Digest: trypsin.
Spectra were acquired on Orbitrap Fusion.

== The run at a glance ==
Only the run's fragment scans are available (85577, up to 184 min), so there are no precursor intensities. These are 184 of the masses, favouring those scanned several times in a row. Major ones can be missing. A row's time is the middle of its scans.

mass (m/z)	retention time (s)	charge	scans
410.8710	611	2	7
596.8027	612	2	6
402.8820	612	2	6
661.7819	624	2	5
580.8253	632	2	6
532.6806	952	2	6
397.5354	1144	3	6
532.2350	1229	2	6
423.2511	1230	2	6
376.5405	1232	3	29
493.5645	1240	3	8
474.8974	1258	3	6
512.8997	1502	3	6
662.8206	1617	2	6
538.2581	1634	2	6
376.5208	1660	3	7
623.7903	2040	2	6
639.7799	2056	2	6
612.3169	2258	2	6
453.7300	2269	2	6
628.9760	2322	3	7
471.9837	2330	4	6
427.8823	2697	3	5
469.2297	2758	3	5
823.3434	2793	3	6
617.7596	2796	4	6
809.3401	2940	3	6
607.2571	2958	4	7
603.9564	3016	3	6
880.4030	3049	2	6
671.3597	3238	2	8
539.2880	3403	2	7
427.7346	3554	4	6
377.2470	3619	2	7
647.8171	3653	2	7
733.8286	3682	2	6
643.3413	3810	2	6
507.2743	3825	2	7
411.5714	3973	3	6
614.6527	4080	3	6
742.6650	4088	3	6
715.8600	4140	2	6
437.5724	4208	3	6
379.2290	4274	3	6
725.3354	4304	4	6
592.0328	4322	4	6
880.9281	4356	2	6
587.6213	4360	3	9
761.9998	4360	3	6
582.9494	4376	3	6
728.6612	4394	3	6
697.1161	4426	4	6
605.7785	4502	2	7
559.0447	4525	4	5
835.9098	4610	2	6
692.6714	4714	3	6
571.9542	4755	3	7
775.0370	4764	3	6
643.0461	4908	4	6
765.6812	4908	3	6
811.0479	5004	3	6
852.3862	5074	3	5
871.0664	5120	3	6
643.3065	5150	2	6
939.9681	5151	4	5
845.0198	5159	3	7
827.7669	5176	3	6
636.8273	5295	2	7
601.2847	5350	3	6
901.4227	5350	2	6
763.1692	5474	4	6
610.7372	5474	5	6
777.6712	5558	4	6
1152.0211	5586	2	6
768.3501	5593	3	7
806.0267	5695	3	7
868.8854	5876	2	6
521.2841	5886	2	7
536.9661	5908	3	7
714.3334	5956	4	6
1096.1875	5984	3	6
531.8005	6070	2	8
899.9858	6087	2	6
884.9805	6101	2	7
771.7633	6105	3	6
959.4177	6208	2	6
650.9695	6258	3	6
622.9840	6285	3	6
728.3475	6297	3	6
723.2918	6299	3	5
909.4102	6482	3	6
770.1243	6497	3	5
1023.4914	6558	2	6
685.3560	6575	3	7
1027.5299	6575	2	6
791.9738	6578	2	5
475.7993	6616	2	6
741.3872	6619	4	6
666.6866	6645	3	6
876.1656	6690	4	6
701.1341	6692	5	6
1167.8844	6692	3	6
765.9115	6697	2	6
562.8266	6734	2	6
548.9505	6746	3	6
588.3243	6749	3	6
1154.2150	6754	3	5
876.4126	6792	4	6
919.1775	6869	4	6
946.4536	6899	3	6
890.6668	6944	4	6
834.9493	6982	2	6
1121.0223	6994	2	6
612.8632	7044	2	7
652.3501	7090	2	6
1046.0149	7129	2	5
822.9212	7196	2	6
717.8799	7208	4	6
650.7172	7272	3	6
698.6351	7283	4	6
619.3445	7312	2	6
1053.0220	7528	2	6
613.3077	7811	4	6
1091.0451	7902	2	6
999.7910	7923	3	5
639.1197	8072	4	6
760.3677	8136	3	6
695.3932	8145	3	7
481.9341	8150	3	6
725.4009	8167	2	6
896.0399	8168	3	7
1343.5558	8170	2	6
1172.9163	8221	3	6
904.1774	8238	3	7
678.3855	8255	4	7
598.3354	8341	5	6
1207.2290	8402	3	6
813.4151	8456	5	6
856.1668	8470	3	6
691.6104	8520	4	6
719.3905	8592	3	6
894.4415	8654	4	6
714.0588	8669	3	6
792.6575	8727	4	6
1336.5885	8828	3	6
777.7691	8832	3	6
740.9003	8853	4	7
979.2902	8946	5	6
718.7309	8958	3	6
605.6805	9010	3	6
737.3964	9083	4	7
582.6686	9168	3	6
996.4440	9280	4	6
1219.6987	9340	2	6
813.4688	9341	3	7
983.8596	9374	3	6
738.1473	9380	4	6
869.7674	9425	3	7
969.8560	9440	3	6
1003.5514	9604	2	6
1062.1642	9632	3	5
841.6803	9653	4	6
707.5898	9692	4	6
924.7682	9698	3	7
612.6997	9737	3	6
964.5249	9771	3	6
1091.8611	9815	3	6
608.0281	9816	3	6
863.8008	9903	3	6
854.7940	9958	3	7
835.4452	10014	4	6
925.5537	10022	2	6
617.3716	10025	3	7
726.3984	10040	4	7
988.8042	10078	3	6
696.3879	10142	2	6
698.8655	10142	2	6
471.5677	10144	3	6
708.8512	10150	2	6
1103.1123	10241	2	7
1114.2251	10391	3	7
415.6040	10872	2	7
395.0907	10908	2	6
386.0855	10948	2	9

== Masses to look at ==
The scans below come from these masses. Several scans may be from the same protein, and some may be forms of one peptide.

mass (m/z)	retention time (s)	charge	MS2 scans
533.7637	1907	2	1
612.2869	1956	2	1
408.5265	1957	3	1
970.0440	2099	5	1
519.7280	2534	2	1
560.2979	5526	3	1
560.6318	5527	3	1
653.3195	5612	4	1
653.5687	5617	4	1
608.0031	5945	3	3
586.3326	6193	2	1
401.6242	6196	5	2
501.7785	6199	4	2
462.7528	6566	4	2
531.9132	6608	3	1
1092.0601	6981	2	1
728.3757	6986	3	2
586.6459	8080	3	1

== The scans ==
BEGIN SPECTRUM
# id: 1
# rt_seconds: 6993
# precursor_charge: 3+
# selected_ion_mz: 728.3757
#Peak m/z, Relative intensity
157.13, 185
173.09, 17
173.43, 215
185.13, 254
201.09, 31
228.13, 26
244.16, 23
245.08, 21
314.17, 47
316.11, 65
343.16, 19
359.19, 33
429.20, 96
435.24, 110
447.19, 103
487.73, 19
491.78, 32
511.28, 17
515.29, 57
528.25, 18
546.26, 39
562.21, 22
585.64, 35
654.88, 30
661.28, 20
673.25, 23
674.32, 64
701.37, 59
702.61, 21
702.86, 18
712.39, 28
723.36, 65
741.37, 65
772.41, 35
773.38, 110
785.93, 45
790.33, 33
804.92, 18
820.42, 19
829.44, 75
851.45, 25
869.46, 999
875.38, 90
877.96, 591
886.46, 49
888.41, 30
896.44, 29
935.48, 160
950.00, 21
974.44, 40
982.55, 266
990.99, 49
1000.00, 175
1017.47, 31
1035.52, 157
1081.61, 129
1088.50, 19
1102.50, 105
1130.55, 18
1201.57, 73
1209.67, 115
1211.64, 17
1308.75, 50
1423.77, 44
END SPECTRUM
Candidate: IAEDPSFDVQVLPAWRPDK (99%)
Protein: Uronate isomerase (uxaC, A0A3E2VL55, Enterocloster citroniae)
Peaks accounted for:
- a2, 157.13
- int(AE-CO), 173.09
- b2, 185.13
- int(AE), 201.09
- int(VQ), 228.13
- int(ED), 245.08
- b3, 314.17
- int(AED), 316.11
- int(DVQ), 343.16
- y3, 359.19
- b4, 429.20
- y7++, 435.24
- int(DPSF), 447.19
- y8++, 491.78
- int(PAWR), 511.28
- y4, 515.29
- int(PSFDV), 546.26
- y11++, 654.88
- int(PSFDVQ), 674.32
- y5, 701.37
- y12++, 712.39
- int(PAWRPD), 723.36
- y6, 772.41
- y13++, 785.93
- y14++, 829.44
- y7-H2O, 851.45
- y7, 869.46
- b8, 875.38
- y15++, 877.96
- y16++, 935.48
- b9, 974.44
- y8, 982.55
- y17-H2O++, 990.99
- y17++, 1000.00
- y18++, 1035.52
- y9, 1081.61
- b10, 1102.50
- b11, 1201.57
- y10, 1209.67
- y11, 1308.75
- y12, 1423.77

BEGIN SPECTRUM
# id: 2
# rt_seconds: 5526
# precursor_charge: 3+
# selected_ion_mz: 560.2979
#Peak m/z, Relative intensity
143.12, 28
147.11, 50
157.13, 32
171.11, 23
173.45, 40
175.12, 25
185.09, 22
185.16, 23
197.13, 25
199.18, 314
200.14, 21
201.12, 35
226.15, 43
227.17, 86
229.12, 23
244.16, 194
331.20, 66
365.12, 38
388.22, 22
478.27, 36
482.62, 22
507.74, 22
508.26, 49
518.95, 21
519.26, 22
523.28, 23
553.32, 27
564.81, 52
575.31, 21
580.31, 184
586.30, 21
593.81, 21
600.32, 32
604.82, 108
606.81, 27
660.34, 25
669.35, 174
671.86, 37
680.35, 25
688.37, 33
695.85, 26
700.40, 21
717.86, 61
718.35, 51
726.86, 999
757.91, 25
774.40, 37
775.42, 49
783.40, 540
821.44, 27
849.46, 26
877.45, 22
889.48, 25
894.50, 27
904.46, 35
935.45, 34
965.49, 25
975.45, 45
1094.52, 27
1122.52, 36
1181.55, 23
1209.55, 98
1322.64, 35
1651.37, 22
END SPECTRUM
Candidate: ILDEYRNPSLFSPK (99%)
Protein: Beta-lactamase (CLOSTASPAR_02585, C0D004, [Clostridium] asparagiforme)
Peaks accounted for:
- y1, 147.11
- int(PS), 185.09
- a2, 199.18
- int(SL), 201.12
- y2-H2O, 226.15
- b2, 227.17
- int(LD), 229.12
- y2, 244.16
- y3, 331.20
- y7++, 388.22
- y4, 478.27
- y9++, 523.28
- y10++, 604.82
- y11-H2O++, 660.34
- y11++, 669.35
- y12-H2O++, 717.86
- y12-NH3++, 718.35
- y12++, 726.86
- y13-H2O++, 774.40
- y13++, 783.40
- y8, 889.48
- b7, 904.46

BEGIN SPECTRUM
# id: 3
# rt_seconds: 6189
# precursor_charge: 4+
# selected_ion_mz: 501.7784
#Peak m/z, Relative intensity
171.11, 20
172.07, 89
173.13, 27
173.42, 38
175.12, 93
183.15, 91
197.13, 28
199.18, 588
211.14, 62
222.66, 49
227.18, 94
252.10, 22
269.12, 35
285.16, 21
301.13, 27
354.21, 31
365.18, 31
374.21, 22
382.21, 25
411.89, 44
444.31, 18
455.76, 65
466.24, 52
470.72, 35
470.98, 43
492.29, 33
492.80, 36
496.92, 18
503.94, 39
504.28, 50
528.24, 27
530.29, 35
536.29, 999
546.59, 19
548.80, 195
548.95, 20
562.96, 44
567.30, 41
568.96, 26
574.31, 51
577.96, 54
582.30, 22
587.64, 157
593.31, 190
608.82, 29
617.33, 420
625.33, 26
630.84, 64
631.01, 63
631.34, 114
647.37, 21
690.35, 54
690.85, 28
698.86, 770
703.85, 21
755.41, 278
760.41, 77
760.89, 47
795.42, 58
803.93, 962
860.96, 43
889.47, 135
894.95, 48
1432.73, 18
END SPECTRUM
Candidate: LIGNPLYHWSHLELRR (99%)
Protein: Uronate isomerase (uxaC, A0A3E2VL55, Enterocloster citroniae)
Peaks accounted for:
- int(IG), 171.11
- int(GN), 172.07
- y1, 175.12
- int(PL-CO), 183.15
- a2, 199.18
- int(PL), 211.14
- y3++, 222.66
- b2, 227.18
- int(GNP), 269.12
- int(IGN), 285.16
- int(YH), 301.13
- int(PLY), 374.21
- int(IGNP), 382.21
- y9+++, 411.89
- y3, 444.31
- y7++, 455.76
- y10+++, 466.24
- y11+++, 503.94
- y11+++ isotope, 504.28
- y12+++, 536.29
- y8++, 548.80
- y13+++, 574.31
- b10-H2O++, 582.30
- y14+++, 593.31
- y9-NH3++, 608.82
- y9++, 617.33
- y15+++, 631.01
- y15+++ isotope, 631.34
- y10-NH3++, 690.35
- y10++, 698.86
- y11++, 755.41
- y12-NH3++, 795.42
- y12++, 803.93
- y13++, 860.96
- y14++, 889.47

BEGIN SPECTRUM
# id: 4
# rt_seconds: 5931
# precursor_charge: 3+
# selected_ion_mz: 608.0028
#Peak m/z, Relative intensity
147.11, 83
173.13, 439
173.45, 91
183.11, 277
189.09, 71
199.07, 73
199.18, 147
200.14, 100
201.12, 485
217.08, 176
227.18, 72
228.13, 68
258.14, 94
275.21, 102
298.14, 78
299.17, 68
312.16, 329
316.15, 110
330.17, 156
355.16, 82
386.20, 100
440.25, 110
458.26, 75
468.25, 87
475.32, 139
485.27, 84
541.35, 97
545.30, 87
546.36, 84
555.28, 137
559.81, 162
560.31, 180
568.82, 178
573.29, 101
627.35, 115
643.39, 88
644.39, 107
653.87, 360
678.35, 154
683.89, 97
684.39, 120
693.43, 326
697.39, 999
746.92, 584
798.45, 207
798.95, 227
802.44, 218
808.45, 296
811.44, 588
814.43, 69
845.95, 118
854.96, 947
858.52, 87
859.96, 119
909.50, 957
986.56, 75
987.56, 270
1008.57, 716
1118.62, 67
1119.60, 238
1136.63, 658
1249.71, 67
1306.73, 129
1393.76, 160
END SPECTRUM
Candidate: LSEVSGIQVTDFASLKK (99%)
Protein: Uronate isomerase (uxaC, A0A3E2VL55, Enterocloster citroniae)
Peaks accounted for:
- y1, 147.11
- a2, 173.13
- b2-H2O, 183.11
- int(SE-CO), 189.09
- int(SE-H2O), 199.07
- int(QV-CO), 200.14
- b2, 201.12
- int(SE), 217.08
- int(QV), 228.13
- int(SGI), 258.14
- y2, 275.21
- int(SEV-H2O), 298.14
- int(GIQ), 299.17
- b3-H2O, 312.16
- int(SEV), 316.15
- b3, 330.17
- int(SGIQ), 386.20
- y4, 475.32
- a6, 545.30
- y5, 546.36
- b6-H2O, 555.28
- y10-H2O++, 559.81
- y10-NH3++, 560.31
- y10++, 568.82
- b6, 573.29
- y12++, 653.87
- y6, 693.43
- y13++, 697.39
- y14++, 746.92
- y15-H2O++, 802.44
- y7, 808.45
- y15++, 811.44
- b8, 814.43
- y16-H2O++, 845.95
- y16++, 854.96
- y8, 909.50
- y9, 1008.57
- y10-H2O, 1118.62
- y10-NH3, 1119.60
- y10, 1136.63
- y11, 1249.71
- y12, 1306.73
- y13, 1393.76

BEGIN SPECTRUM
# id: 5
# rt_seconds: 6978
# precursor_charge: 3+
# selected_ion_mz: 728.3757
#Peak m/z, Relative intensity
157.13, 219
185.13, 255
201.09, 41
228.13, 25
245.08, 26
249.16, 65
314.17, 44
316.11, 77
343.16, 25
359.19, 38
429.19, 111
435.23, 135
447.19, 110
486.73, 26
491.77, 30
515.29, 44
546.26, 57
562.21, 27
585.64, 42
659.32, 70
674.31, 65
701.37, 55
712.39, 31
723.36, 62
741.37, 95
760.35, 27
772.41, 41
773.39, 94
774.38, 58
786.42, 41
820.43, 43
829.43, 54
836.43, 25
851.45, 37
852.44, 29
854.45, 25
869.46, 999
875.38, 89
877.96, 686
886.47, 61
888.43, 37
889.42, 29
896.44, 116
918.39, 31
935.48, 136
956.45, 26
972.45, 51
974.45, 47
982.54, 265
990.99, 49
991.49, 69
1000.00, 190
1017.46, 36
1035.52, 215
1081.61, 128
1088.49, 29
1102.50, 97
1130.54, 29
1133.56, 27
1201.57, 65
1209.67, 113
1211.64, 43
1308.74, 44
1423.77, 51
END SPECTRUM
The same precursor as scan 1 and at about the same time. The peaks in common include scan 1's y11, y12, y12++, y14++, y15++, y16++, y17++ and y18++.
Candidate: IAEDPSFDVQVLPAWRPDK (99%)
Protein: Uronate isomerase (uxaC, A0A3E2VL55, Enterocloster citroniae)
Peaks accounted for:
- a2, 157.13
- b2, 185.13
- int(AE), 201.09
- int(VQ), 228.13
- int(ED), 245.08
- b3, 314.17
- int(AED), 316.11
- int(DVQ), 343.16
- y3, 359.19
- b4, 429.19
- y7++, 435.23
- int(DPSF), 447.19
- y8++, 491.77
- y4, 515.29
- int(PSFDV), 546.26
- int(PSFDVQ), 674.31
- y5, 701.37
- y12++, 712.39
- int(PAWRPD), 723.36
- b7, 760.35
- y6, 772.41
- y14-H2O++, 820.43
- y14++, 829.43
- y7-H2O, 851.45
- y7-NH3, 852.44
- y7, 869.46
- b8, 875.38
- y15++, 877.96
- y16++, 935.48
- b9, 974.45
- y8, 982.54
- y17-H2O++, 990.99
- y17-NH3++, 991.49
- y17++, 1000.00
- y18++, 1035.52
- y9, 1081.61
- b10, 1102.50
- b11, 1201.57
- y10, 1209.67
- y11, 1308.74
- y12, 1423.77

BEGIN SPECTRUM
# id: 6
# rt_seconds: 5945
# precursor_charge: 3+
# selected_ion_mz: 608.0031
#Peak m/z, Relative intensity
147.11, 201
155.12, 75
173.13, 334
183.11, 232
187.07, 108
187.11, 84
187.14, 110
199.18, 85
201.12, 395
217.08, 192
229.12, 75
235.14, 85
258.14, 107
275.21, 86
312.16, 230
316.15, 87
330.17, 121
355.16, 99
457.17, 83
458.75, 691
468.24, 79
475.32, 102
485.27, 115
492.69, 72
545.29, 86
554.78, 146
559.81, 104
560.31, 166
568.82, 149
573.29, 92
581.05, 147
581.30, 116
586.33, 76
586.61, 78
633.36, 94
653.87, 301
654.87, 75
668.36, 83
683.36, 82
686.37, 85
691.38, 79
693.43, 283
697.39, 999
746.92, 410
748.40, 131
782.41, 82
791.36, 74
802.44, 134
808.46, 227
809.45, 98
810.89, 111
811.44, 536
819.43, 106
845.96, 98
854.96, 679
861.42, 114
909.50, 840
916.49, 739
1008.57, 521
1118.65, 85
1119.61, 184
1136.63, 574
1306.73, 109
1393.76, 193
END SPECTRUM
Same precursor as scan 4 and at about the same time. Recurring here: that scan's y10++, y12, y12++, y13, y13++, y14++, y15++ and y16++.
Candidate: LSEVSGIQVTDFASLKK (99%)
Protein: Uronate isomerase (uxaC, A0A3E2VL55, Enterocloster citroniae)
Peaks accounted for:
- y1, 147.11
- a2, 173.13
- b2-H2O, 183.11
- int(VS), 187.11
- b2, 201.12
- int(SE), 217.08
- int(EV), 229.12
- int(SGI), 258.14
- y2, 275.21
- b3-H2O, 312.16
- int(SEV), 316.15
- b3, 330.17
- y4, 475.32
- a6, 545.29
- y10-H2O++, 559.81
- y10-NH3++, 560.31
- y10++, 568.82
- b6, 573.29
- y12++, 653.87
- b7-H2O, 668.36
- b7, 686.37
- y6, 693.43
- y13++, 697.39
- y14++, 746.92
- y15-H2O++, 802.44
- y7, 808.46
- y15++, 811.44
- y16++, 854.96
- y8, 909.50
- y9, 1008.57
- y10-NH3, 1119.61
- y10, 1136.63
- y12, 1306.73
- y13, 1393.76

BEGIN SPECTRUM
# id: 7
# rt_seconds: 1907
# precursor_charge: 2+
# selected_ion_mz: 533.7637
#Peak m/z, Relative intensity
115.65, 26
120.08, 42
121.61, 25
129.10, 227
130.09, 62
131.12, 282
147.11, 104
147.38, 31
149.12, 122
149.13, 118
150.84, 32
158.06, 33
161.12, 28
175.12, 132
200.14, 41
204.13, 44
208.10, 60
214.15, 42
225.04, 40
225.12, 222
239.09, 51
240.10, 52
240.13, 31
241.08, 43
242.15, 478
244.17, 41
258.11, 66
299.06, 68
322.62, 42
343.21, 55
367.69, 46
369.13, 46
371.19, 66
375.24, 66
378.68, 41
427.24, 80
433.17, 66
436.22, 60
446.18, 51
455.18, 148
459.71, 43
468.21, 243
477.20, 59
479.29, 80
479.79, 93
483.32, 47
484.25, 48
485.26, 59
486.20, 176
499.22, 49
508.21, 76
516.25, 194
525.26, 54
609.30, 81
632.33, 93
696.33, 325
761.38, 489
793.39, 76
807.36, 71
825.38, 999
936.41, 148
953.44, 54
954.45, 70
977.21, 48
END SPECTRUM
Candidate: LQESSM[+15.9949]TVR (99%)
Protein: Uronate isomerase (uxaC, A0A3E2VL55, Enterocloster citroniae)
Peaks accounted for:
- y1, 175.12
- a2, 214.15
- b2-NH3, 225.12
- int(QE-H2O), 240.10
- b2, 242.15
- int(QE), 258.11
- b3, 371.19
- y3, 375.24
- y8-H2O++, 468.21
- precursor-NH3++, 525.26
- y5, 609.30
- y6-CH4SO, 632.33
- y6, 696.33
- y7-CH4SO, 761.38
- y7-H2O, 807.36
- y7, 825.38
- y8-NH3, 936.41
- y8, 953.44

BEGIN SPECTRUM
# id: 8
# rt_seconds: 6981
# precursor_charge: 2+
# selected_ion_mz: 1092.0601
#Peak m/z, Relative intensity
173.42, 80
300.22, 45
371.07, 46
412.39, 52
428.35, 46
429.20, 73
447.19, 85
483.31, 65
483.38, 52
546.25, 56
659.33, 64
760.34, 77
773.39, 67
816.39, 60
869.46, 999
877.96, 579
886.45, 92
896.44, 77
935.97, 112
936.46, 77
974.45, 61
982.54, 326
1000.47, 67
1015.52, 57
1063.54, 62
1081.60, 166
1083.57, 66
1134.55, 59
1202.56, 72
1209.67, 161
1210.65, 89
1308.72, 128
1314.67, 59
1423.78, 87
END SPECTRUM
The same neutral mass as scan 1, in a different charge state and at about the same time. Shared peaks include that scan's b9, y7, y8, y9, y10, y11, y12 and y15++.
Candidate: IAEDPSFDVQVLPAWRPDK (90%)
Protein: Uronate isomerase (uxaC, A0A3E2VL55, Enterocloster citroniae)
Peaks accounted for:
- b4, 429.20
- int(DPSF), 447.19
- int(PSFDV), 546.25
- b7, 760.34
- y7, 869.46
- y15++, 877.96
- b9, 974.45
- y8, 982.54
- y9, 1081.60
- y10, 1209.67
- y11, 1308.72
- b12, 1314.67
- y12, 1423.78

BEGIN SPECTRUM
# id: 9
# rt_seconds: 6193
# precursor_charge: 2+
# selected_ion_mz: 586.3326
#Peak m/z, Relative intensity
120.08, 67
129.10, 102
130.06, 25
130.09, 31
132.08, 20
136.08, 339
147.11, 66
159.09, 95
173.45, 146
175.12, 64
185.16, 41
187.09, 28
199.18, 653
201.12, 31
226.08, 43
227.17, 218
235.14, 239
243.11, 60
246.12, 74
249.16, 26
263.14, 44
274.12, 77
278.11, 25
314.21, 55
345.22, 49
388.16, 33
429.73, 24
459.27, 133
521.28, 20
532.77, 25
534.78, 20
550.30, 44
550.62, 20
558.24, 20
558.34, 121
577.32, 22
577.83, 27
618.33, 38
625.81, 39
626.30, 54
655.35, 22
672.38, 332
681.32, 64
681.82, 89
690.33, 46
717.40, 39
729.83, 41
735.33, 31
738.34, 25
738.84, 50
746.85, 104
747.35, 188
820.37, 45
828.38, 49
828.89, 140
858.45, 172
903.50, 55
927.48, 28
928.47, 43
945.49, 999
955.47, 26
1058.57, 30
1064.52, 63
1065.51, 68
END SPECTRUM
Candidate: LISWNVNGLR (99%)
Protein: Exodeoxyribonuclease III (xth, C0DB27, [Clostridium] asparagiforme)
Peaks accounted for:
- imm W, 159.09
- y1, 175.12
- a2, 199.18
- int(IS), 201.12
- b2, 227.17
- int(SW-CO), 246.12
- int(SW), 274.12
- b3, 314.21
- y3, 345.22
- int(SWN), 388.16
- y7++, 429.73
- y4, 459.27
- y5, 558.34
- precursor-H2O++, 577.32
- precursor-H2O++ isotope, 577.83
- y6-NH3, 655.35
- y6, 672.38
- y7, 858.45
- y8-H2O, 927.48
- y8-NH3, 928.47
- y8, 945.49
- y9, 1058.57

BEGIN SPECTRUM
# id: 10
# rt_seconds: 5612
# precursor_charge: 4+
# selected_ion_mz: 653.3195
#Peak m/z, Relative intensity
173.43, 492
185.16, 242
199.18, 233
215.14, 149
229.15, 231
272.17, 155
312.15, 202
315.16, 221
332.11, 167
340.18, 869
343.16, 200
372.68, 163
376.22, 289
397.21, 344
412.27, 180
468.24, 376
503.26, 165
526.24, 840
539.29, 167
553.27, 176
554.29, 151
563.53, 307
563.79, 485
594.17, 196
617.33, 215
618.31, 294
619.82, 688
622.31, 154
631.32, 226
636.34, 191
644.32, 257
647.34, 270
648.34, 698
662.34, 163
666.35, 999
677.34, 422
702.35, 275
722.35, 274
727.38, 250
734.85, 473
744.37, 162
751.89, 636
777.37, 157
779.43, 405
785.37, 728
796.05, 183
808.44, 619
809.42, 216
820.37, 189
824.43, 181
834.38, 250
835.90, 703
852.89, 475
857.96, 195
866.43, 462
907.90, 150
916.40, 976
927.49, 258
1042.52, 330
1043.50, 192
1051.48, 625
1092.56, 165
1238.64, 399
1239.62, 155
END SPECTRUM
Candidate: QSHVTLIC[+58.0055]TTDDPVDSLEWHKK (90%)
Protein: Uronate isomerase (uxaC, A0A3E2VL55, Enterocloster citroniae)
Peaks accounted for:
- int(DPV), 312.15
- int(TDD), 332.11
- y3, 412.27
- b5, 553.27
- y10++, 619.82
- b6-H2O, 648.34
- b6, 666.35
- y11++, 677.34
- y5, 727.38
- y12++, 734.85
- b7, 779.43
- y13++, 785.37
- y14++, 835.90
- y15-NH3++, 907.90
- y15++, 916.40
- y7, 927.49
- y8, 1042.52
- y10, 1238.64

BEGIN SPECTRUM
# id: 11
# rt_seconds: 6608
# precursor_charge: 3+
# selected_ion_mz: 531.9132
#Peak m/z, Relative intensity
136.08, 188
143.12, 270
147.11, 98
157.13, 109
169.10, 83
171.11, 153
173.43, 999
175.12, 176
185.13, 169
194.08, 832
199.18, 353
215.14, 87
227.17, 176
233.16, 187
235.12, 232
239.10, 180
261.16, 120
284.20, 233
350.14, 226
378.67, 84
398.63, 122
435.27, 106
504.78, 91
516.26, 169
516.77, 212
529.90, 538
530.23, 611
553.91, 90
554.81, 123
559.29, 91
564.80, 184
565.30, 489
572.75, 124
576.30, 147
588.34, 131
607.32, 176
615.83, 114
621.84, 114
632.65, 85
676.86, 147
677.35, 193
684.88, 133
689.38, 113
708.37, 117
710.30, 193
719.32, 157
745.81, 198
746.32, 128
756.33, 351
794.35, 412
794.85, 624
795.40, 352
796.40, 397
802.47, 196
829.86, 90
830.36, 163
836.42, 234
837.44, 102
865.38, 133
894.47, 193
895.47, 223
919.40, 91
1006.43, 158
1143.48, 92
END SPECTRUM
Candidate: unknown

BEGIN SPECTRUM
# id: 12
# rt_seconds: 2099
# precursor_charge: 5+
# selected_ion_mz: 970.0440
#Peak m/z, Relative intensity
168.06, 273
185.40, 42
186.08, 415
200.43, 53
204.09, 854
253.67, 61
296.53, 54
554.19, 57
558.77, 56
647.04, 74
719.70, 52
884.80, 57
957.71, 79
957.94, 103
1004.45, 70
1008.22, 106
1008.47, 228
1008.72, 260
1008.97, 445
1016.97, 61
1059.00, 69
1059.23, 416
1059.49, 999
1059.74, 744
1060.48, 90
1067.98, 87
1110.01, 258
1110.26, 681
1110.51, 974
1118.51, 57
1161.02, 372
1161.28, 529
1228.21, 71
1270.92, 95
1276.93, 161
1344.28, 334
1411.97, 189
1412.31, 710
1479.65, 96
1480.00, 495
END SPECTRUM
Candidate: no peptide assigned

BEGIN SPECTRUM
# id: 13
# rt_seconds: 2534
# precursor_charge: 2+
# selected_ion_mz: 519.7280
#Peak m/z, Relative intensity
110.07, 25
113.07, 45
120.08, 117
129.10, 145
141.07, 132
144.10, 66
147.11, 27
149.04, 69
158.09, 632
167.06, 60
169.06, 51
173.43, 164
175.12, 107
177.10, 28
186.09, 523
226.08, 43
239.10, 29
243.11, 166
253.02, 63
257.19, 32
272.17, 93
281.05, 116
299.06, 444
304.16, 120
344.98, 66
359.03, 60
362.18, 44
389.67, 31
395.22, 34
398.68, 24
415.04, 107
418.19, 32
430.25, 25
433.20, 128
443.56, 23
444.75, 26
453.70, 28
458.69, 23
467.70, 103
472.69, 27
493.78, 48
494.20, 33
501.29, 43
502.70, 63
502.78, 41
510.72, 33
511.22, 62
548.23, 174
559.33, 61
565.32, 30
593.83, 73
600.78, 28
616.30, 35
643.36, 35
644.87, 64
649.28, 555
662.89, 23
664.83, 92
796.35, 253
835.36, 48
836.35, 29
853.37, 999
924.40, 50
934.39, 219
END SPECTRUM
Candidate: NAGFTDEER (99%)
Protein: Exodeoxyribonuclease III (xth, C0DB27, [Clostridium] asparagiforme)
Peaks accounted for:
- imm F, 120.08
- a2, 158.09
- b2-NH3, 169.06
- y1, 175.12
- b2, 186.09
- b3-NH3, 226.08
- b3, 243.11
- y2, 304.16
- y6-H2O++, 389.67
- y6++, 398.68
- y7-H2O++, 418.19
- y3, 433.20
- y8-H2O++, 453.70
- precursor-H2O++, 510.72
- precursor-NH3++, 511.22
- y4, 548.23
- y5, 649.28
- y6, 796.35
- y7-H2O, 835.36
- y7-NH3, 836.35
- y7, 853.37
- y8, 924.40

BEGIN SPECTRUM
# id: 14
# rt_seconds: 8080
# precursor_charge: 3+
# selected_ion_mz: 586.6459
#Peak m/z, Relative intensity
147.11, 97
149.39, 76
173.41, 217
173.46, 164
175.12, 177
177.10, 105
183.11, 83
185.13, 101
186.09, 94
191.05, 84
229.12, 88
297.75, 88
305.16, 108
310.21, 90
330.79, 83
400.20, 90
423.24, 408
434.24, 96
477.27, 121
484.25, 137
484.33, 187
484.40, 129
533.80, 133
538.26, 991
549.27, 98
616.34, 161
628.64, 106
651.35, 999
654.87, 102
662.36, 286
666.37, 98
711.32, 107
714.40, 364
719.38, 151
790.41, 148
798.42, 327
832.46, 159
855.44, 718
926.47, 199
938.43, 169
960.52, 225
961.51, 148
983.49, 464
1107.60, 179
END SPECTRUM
Candidate: GKFTDLLGAGFIDTFR (99%)
Protein: Exodeoxyribonuclease III (xth, C0DB27, [Clostridium] asparagiforme)
Peaks accounted for:
- y1, 175.12
- int(GAG), 186.09
- int(DL), 229.12
- y2-NH3, 305.16
- y3, 423.24
- b4, 434.24
- y4, 538.26
- b5, 549.27
- y5, 651.35
- b6, 662.36
- y6, 798.42
- b8, 832.46
- y7, 855.44
- y8, 926.47
- b10, 960.52
- y9, 983.49
- b11, 1107.60

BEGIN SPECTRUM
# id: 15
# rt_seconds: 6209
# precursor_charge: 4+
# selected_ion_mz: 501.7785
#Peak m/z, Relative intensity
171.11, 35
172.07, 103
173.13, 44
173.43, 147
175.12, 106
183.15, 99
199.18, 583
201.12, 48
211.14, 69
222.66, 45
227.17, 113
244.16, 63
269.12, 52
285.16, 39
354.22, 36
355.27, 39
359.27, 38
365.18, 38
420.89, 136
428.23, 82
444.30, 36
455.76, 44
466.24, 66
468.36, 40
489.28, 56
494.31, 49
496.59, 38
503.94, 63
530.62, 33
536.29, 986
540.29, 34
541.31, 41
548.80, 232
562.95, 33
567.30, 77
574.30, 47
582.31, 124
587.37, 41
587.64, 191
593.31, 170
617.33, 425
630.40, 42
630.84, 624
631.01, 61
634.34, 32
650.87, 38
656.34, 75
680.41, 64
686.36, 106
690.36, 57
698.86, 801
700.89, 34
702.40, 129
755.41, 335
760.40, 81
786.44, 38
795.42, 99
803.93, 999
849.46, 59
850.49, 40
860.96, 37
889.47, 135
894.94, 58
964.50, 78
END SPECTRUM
The same precursor as scan 3 and at about the same time. Shared peaks include that scan's y11+++, y12++, y12+++, y13++, y13+++, y14++, y14+++ and y15+++.
Candidate: LIGNPLYHWSHLELRR (99%)
Protein: Uronate isomerase (uxaC, A0A3E2VL55, Enterocloster citroniae)
Peaks accounted for:
- int(IG), 171.11
- int(GN), 172.07
- y1, 175.12
- int(PL-CO), 183.15
- a2, 199.18
- int(PL), 211.14
- y3++, 222.66
- b2, 227.17
- int(GNP), 269.12
- int(IGN), 285.16
- y3, 444.30
- y7++, 455.76
- y10+++, 466.24
- y11+++, 503.94
- y12+++, 536.29
- y8-NH3++, 540.29
- y8++, 548.80
- y13+++, 574.30
- b10-H2O++, 582.31
- y14+++, 593.31
- y9++, 617.33
- y15+++, 631.01
- y10-NH3++, 690.36
- y10++, 698.86
- y11++, 755.41
- y12-NH3++, 795.42
- y12++, 803.93
- y13++, 860.96
- y14++, 889.47

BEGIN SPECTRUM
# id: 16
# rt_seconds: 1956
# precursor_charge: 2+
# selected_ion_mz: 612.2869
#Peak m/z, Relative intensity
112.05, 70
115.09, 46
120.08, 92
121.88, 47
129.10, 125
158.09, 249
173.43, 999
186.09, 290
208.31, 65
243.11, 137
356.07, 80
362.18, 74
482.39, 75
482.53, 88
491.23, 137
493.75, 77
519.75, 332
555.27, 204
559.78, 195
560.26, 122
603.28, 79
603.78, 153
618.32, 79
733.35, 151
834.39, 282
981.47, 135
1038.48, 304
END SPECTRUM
Compared with scan 13, the neutral mass is about 185.12 Da heavier. Shared peaks include scan 13's b2 and b3. Moved by the same mass: scan 13's y3 to 618.32 (y5 here), y4 to 733.35 (y6 here), y5 to 834.39 (y7 here), y6 to 981.47 (y8 here), y7 to 1038.48 (y9 here).
Candidate: NAGFTDEERGK (99%)
Protein: Exodeoxyribonuclease III (xth, C0DB27, [Clostridium] asparagiforme)
Peaks accounted for:
- imm F, 120.08
- y1-H2O, 129.10
- a2, 158.09
- b2, 186.09
- b3, 243.11
- b5, 491.23
- y9++, 519.75
- y10++, 555.27
- precursor-H2O++, 603.28
- precursor-NH3++, 603.78
- y5, 618.32
- y6, 733.35
- y7, 834.39
- y8, 981.47
- y9, 1038.48

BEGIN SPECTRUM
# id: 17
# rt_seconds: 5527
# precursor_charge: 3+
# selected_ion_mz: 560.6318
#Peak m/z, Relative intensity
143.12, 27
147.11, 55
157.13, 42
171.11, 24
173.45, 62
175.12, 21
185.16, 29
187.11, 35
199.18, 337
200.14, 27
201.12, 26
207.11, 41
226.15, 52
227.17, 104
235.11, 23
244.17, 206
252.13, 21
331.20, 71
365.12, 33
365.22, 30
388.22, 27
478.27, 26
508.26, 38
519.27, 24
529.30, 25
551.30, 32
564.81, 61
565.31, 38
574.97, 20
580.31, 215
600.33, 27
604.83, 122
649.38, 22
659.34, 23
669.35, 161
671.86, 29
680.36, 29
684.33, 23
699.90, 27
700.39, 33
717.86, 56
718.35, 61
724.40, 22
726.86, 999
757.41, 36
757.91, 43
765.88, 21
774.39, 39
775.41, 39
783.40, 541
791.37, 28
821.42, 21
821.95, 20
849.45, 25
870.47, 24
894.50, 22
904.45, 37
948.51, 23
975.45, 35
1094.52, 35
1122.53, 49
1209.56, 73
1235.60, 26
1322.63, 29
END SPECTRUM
Candidate: ILDEYRNPSLFSPK via the M+1 peak (99%)
Protein: Beta-lactamase (CLOSTASPAR_02585, C0D004, [Clostridium] asparagiforme)
Peaks accounted for:
- y1, 147.11
- a2, 199.18
- int(SL), 201.12
- int(FS-CO), 207.11
- y2-H2O, 226.15
- b2, 227.17
- int(FS), 235.11
- y2, 244.17
- y3, 331.20
- y7++, 388.22
- y4, 478.27
- y10++, 604.83
- y11++, 669.35
- y12-H2O++, 717.86
- y12-NH3++, 718.35
- y12++, 726.86
- y13-H2O++, 774.39
- y13++, 783.40
- b7, 904.45

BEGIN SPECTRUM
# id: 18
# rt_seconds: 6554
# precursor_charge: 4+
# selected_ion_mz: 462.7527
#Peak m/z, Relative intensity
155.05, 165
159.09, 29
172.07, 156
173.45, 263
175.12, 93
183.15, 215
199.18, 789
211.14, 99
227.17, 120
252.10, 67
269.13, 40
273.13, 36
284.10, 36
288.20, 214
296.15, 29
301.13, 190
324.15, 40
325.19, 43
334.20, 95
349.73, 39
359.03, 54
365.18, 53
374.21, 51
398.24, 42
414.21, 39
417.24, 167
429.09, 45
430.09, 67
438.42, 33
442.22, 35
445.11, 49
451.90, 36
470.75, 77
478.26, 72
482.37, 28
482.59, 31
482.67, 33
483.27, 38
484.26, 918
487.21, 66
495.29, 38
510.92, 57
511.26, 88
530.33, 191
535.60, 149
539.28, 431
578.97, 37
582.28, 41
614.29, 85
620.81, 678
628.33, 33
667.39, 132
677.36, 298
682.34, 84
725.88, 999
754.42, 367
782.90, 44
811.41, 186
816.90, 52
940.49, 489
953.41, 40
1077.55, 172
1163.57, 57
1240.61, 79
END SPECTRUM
Compared with scan 3, this peptide measures about 156.10 Da lighter. Recurring here: that scan's b2 and y1. Shifted by that mass, divided by the ion's charge: scan 3's y3 to 288.20 (y2 here), y8++ to 470.75 (y7++ here), y9++ to 539.28 (y8++ here), y10++ to 620.81 (y9++ here), y10+++ to 414.21 (y9+++ here).
Candidate: LIGNPLYHWSHLELR (99%)
Protein: Uronate isomerase (uxaC, A0A3E2VL55, Enterocloster citroniae)
Peaks accounted for:
- imm W, 159.09
- int(GN), 172.07
- y1, 175.12
- int(PL-CO), 183.15
- a2, 199.18
- int(PL), 211.14
- b2, 227.17
- int(GNP), 269.13
- int(YH-CO), 273.13
- y2, 288.20
- int(YH), 301.13
- int(HW), 324.15
- y5-H2O++, 325.19
- y5++, 334.20
- int(PLY), 374.21
- b4, 398.24
- y9+++, 414.21
- y3, 417.24
- y10+++, 451.90
- y7++, 470.75
- b5-NH3, 478.26
- y11+++, 484.26
- int(YHW), 487.21
- b5, 495.29
- y4, 530.33
- y8++, 539.28
- y14+++, 578.97
- y9++, 620.81
- y5, 667.39
- y10++, 677.36
- y11++, 725.88
- y6, 754.42
- y12++, 782.90
- y13++, 811.41
- y7, 940.49
- y8, 1077.55
- y9, 1240.61

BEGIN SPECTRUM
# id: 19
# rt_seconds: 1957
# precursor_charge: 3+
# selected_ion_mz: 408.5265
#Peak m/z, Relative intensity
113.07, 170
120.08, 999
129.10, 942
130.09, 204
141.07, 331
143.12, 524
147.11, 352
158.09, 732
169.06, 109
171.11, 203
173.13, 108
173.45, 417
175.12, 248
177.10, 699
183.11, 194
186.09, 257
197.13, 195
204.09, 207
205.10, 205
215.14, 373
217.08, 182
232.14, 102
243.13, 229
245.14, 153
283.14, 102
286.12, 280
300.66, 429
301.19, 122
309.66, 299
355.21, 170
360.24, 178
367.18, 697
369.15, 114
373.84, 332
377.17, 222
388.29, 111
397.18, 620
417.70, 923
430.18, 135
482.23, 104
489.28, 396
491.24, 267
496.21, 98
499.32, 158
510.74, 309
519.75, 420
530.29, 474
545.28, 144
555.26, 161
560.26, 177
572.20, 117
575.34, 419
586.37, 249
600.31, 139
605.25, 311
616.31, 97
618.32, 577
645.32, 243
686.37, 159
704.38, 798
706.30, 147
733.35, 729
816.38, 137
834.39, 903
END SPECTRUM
Same neutral mass as scan 16, in a different charge state and at about the same time. The peaks in common include that scan's b2, y5, y6, y7, y9++ and y10++.
Candidate: NAGFTDEERGK (99%)
Protein: Exodeoxyribonuclease III (xth, C0DB27, [Clostridium] asparagiforme)
Peaks accounted for:
- imm F, 120.08
- y1-H2O, 129.10
- y1-NH3, 130.09
- y1, 147.11
- a2, 158.09
- b2-NH3, 169.06
- int(GF-CO), 177.10
- b2, 186.09
- int(GF), 205.10
- int(TD), 217.08
- y4++, 245.14
- y5-H2O++, 300.66
- y5++, 309.66
- y3, 360.24
- y6++, 367.18
- y7++, 417.70
- y8-H2O++, 482.23
- y4, 489.28
- y8++, 491.24
- y9-H2O++, 510.74
- y9++, 519.75
- y10++, 555.26
- y5-H2O, 600.31
- y5, 618.32
- y6, 733.35
- y7-H2O, 816.38
- y7, 834.39

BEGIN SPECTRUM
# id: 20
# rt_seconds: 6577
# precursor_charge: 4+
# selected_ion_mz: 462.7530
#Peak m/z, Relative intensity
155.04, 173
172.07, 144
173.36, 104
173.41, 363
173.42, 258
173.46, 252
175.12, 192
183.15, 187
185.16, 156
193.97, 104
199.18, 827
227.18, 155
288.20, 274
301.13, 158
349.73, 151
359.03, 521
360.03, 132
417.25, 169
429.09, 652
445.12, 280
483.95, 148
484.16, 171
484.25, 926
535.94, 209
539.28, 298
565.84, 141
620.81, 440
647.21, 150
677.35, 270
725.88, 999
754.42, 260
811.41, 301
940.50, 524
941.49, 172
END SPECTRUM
The same precursor as scan 18 and at about the same time. Shared peaks include that scan's y6, y7, y8++, y9++, y10++, y11++, y11+++ and y13++.
Candidate: LIGNPLYHWSHLELR (99%)
Protein: Uronate isomerase (uxaC, A0A3E2VL55, Enterocloster citroniae)
Peaks accounted for:
- int(GN), 172.07
- y1, 175.12
- a2, 199.18
- b2, 227.18
- y2, 288.20
- int(YH), 301.13
- y3, 417.25
- y11+++, 484.25
- y8++, 539.28
- y9++, 620.81
- y10++, 677.35
- y11++, 725.88
- y6, 754.42
- y13++, 811.41
- y7, 940.50

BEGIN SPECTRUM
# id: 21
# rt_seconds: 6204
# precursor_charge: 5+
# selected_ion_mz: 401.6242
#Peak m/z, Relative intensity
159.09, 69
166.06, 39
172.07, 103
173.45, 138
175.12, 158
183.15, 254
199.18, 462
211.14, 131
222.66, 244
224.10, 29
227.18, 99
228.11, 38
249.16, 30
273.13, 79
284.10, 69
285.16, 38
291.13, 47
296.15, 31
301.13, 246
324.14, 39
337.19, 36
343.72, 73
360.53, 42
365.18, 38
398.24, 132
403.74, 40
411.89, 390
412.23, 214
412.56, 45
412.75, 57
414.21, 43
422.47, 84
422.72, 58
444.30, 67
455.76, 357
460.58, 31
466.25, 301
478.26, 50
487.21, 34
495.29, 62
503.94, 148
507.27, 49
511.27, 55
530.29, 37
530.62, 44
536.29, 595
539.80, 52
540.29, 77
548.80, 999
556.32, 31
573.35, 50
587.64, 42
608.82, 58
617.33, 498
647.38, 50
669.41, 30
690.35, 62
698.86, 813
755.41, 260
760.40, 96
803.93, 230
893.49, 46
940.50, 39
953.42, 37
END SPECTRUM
Same neutral mass as scan 3, at another charge and at about the same time. Recurring here: that scan's y9++, y9+++, y10++, y10+++, y11++, y11+++, y12++ and y12+++.
Candidate: LIGNPLYHWSHLELRR (99%)
Protein: Uronate isomerase (uxaC, A0A3E2VL55, Enterocloster citroniae)
Peaks accounted for:
- imm W, 159.09
- int(GN), 172.07
- y1, 175.12
- int(PL-CO), 183.15
- a2, 199.18
- int(PL), 211.14
- y3++, 222.66
- b2, 227.18
- int(YH-CO), 273.13
- int(IGN), 285.16
- int(HW-CO), 296.15
- int(YH), 301.13
- int(HW), 324.14
- y5++, 343.72
- b4, 398.24
- y6-NH3++, 403.74
- y9+++, 411.89
- int(LYH), 414.21
- y3, 444.30
- y7++, 455.76
- y10+++, 466.25
- b5-NH3, 478.26
- int(YHW), 487.21
- b5, 495.29
- y11+++, 503.94
- int(PLYH), 511.27
- y12+++, 536.29
- y8-H2O++, 539.80
- y8-NH3++, 540.29
- y8++, 548.80
- y4-NH3, 556.32
- y4, 573.35
- y9-NH3++, 608.82
- y9++, 617.33
- y5-NH3, 669.41
- y10-NH3++, 690.35
- y10++, 698.86
- y11++, 755.41
- y12++, 803.93
- y7-NH3, 893.49

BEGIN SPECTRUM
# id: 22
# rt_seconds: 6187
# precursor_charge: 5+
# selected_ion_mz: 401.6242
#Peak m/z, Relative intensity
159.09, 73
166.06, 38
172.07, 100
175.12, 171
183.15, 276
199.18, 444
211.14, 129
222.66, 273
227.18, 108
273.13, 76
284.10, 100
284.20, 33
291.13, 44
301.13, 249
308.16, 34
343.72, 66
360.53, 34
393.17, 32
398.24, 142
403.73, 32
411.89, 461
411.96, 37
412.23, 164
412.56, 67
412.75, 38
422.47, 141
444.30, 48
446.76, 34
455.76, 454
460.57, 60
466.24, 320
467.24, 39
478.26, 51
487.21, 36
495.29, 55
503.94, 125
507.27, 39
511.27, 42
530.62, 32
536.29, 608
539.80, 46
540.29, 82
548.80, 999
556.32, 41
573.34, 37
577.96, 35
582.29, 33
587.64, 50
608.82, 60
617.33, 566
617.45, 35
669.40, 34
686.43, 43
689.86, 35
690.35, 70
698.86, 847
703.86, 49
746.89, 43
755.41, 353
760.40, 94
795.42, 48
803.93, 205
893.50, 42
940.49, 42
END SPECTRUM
The same precursor as scan 21 and at about the same time. The peaks in common include that scan's y9++, y9+++, y10++, y10+++, y11++, y11+++, y12++ and y12+++.
Candidate: LIGNPLYHWSHLELRR (99%)
Protein: Uronate isomerase (uxaC, A0A3E2VL55, Enterocloster citroniae)
Peaks accounted for:
- imm W, 159.09
- int(GN), 172.07
- y1, 175.12
- int(PL-CO), 183.15
- a2, 199.18
- int(PL), 211.14
- y3++, 222.66
- b2, 227.18
- int(YH-CO), 273.13
- b3, 284.20
- int(YH), 301.13
- y5++, 343.72
- b4, 398.24
- y6-NH3++, 403.73
- y9+++, 411.89
- y3, 444.30
- y7-H2O++, 446.76
- y7++, 455.76
- y10+++, 466.24
- b5-NH3, 478.26
- int(YHW), 487.21
- b5, 495.29
- y11+++, 503.94
- int(PLYH), 511.27
- y12+++, 536.29
- y8-H2O++, 539.80
- y8-NH3++, 540.29
- y8++, 548.80
- y4-NH3, 556.32
- y4, 573.34
- y9-NH3++, 608.82
- y9++, 617.33
- y5-NH3, 669.40
- y5, 686.43
- y10-H2O++, 689.86
- y10-NH3++, 690.35
- y10++, 698.86
- y11-NH3++, 746.89
- y11++, 755.41
- y12-NH3++, 795.42
- y12++, 803.93
- y7-NH3, 893.50

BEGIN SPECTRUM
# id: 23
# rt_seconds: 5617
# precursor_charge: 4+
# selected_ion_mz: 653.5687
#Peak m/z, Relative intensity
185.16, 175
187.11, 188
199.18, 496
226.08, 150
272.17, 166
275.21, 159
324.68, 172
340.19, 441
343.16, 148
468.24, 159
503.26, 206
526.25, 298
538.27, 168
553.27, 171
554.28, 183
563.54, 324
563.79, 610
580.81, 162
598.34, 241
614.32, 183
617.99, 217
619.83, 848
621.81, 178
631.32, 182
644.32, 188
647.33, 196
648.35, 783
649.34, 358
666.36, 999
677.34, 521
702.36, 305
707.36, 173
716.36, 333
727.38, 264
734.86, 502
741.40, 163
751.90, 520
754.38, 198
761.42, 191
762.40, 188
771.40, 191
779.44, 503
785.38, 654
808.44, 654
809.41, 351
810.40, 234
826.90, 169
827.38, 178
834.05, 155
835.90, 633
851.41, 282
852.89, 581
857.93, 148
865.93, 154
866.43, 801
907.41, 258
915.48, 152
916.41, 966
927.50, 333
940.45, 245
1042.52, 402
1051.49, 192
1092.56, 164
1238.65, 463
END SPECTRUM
Candidate: QSHVTLIC[+58.0055]TTDDPVDSLEWHKK via the M+1 peak (90%)
Protein: Uronate isomerase (uxaC, A0A3E2VL55, Enterocloster citroniae)
Peaks accounted for:
- y2, 275.21
- b6-H2O++, 324.68
- b5, 553.27
- b5 isotope, 554.28
- y4, 598.34
- y10++, 619.83
- b6-H2O, 648.35
- b6-NH3, 649.34
- b6, 666.36
- y11++, 677.34
- y5, 727.38
- y12++, 734.86
- b7-H2O, 761.42
- b7-NH3, 762.40
- b7, 779.44
- y13++, 785.38
- y14-H2O++, 826.90
- y14-NH3++, 827.38
- y14++, 835.90
- y15-H2O++, 907.41
- y15++, 916.41
- y7, 927.50
- b8, 940.45
- y8, 1042.52
- y10, 1238.65

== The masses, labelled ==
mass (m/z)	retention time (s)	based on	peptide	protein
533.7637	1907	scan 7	LQESSM[+15.9949]TVR	uxaC
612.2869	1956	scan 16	NAGFTDEERGK	xth
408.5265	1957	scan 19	NAGFTDEERGK	xth
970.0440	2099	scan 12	no label	-
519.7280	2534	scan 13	NAGFTDEER	xth
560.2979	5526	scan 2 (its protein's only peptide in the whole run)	ILDEYRNPSLFSPK	Beta-lactamase (C0D004) (rests on one peptide)
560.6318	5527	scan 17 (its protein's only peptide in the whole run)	ILDEYRNPSLFSPK via the M+1 peak	Beta-lactamase (C0D004) (rests on one peptide)
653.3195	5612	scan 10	QSHVTLIC[+58.0055]TTDDPVDSLEWHKK	uxaC
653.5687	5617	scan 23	QSHVTLIC[+58.0055]TTDDPVDSLEWHKK via the M+1 peak	uxaC
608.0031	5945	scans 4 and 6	LSEVSGIQVTDFASLKK	uxaC
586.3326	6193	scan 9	LISWNVNGLR	xth
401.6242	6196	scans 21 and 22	LIGNPLYHWSHLELRR	uxaC
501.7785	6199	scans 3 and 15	LIGNPLYHWSHLELRR	uxaC
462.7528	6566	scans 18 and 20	LIGNPLYHWSHLELR	uxaC
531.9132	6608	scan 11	no label	-
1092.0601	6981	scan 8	IAEDPSFDVQVLPAWRPDK	uxaC
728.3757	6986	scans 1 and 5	IAEDPSFDVQVLPAWRPDK	uxaC
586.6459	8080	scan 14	GKFTDLLGAGFIDTFR	xth

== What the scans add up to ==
- Scans 1, 3, 4, 5, 6, 7, 8, 10, 15, 18, 20, 21, 22 and 23: 6 peptides of Uronate isomerase (uxaC, A0A3E2VL55, Enterocloster citroniae). These scans cover residues 95-110, 134-142, 147-187 and 203-219 of its 471 residues.
- Scans 9, 13, 14, 16 and 19: 4 peptides of Exodeoxyribonuclease III (xth, C0DB27, [Clostridium] asparagiforme). These scans cover residues 4-13 and 164-188 of its 251 residues.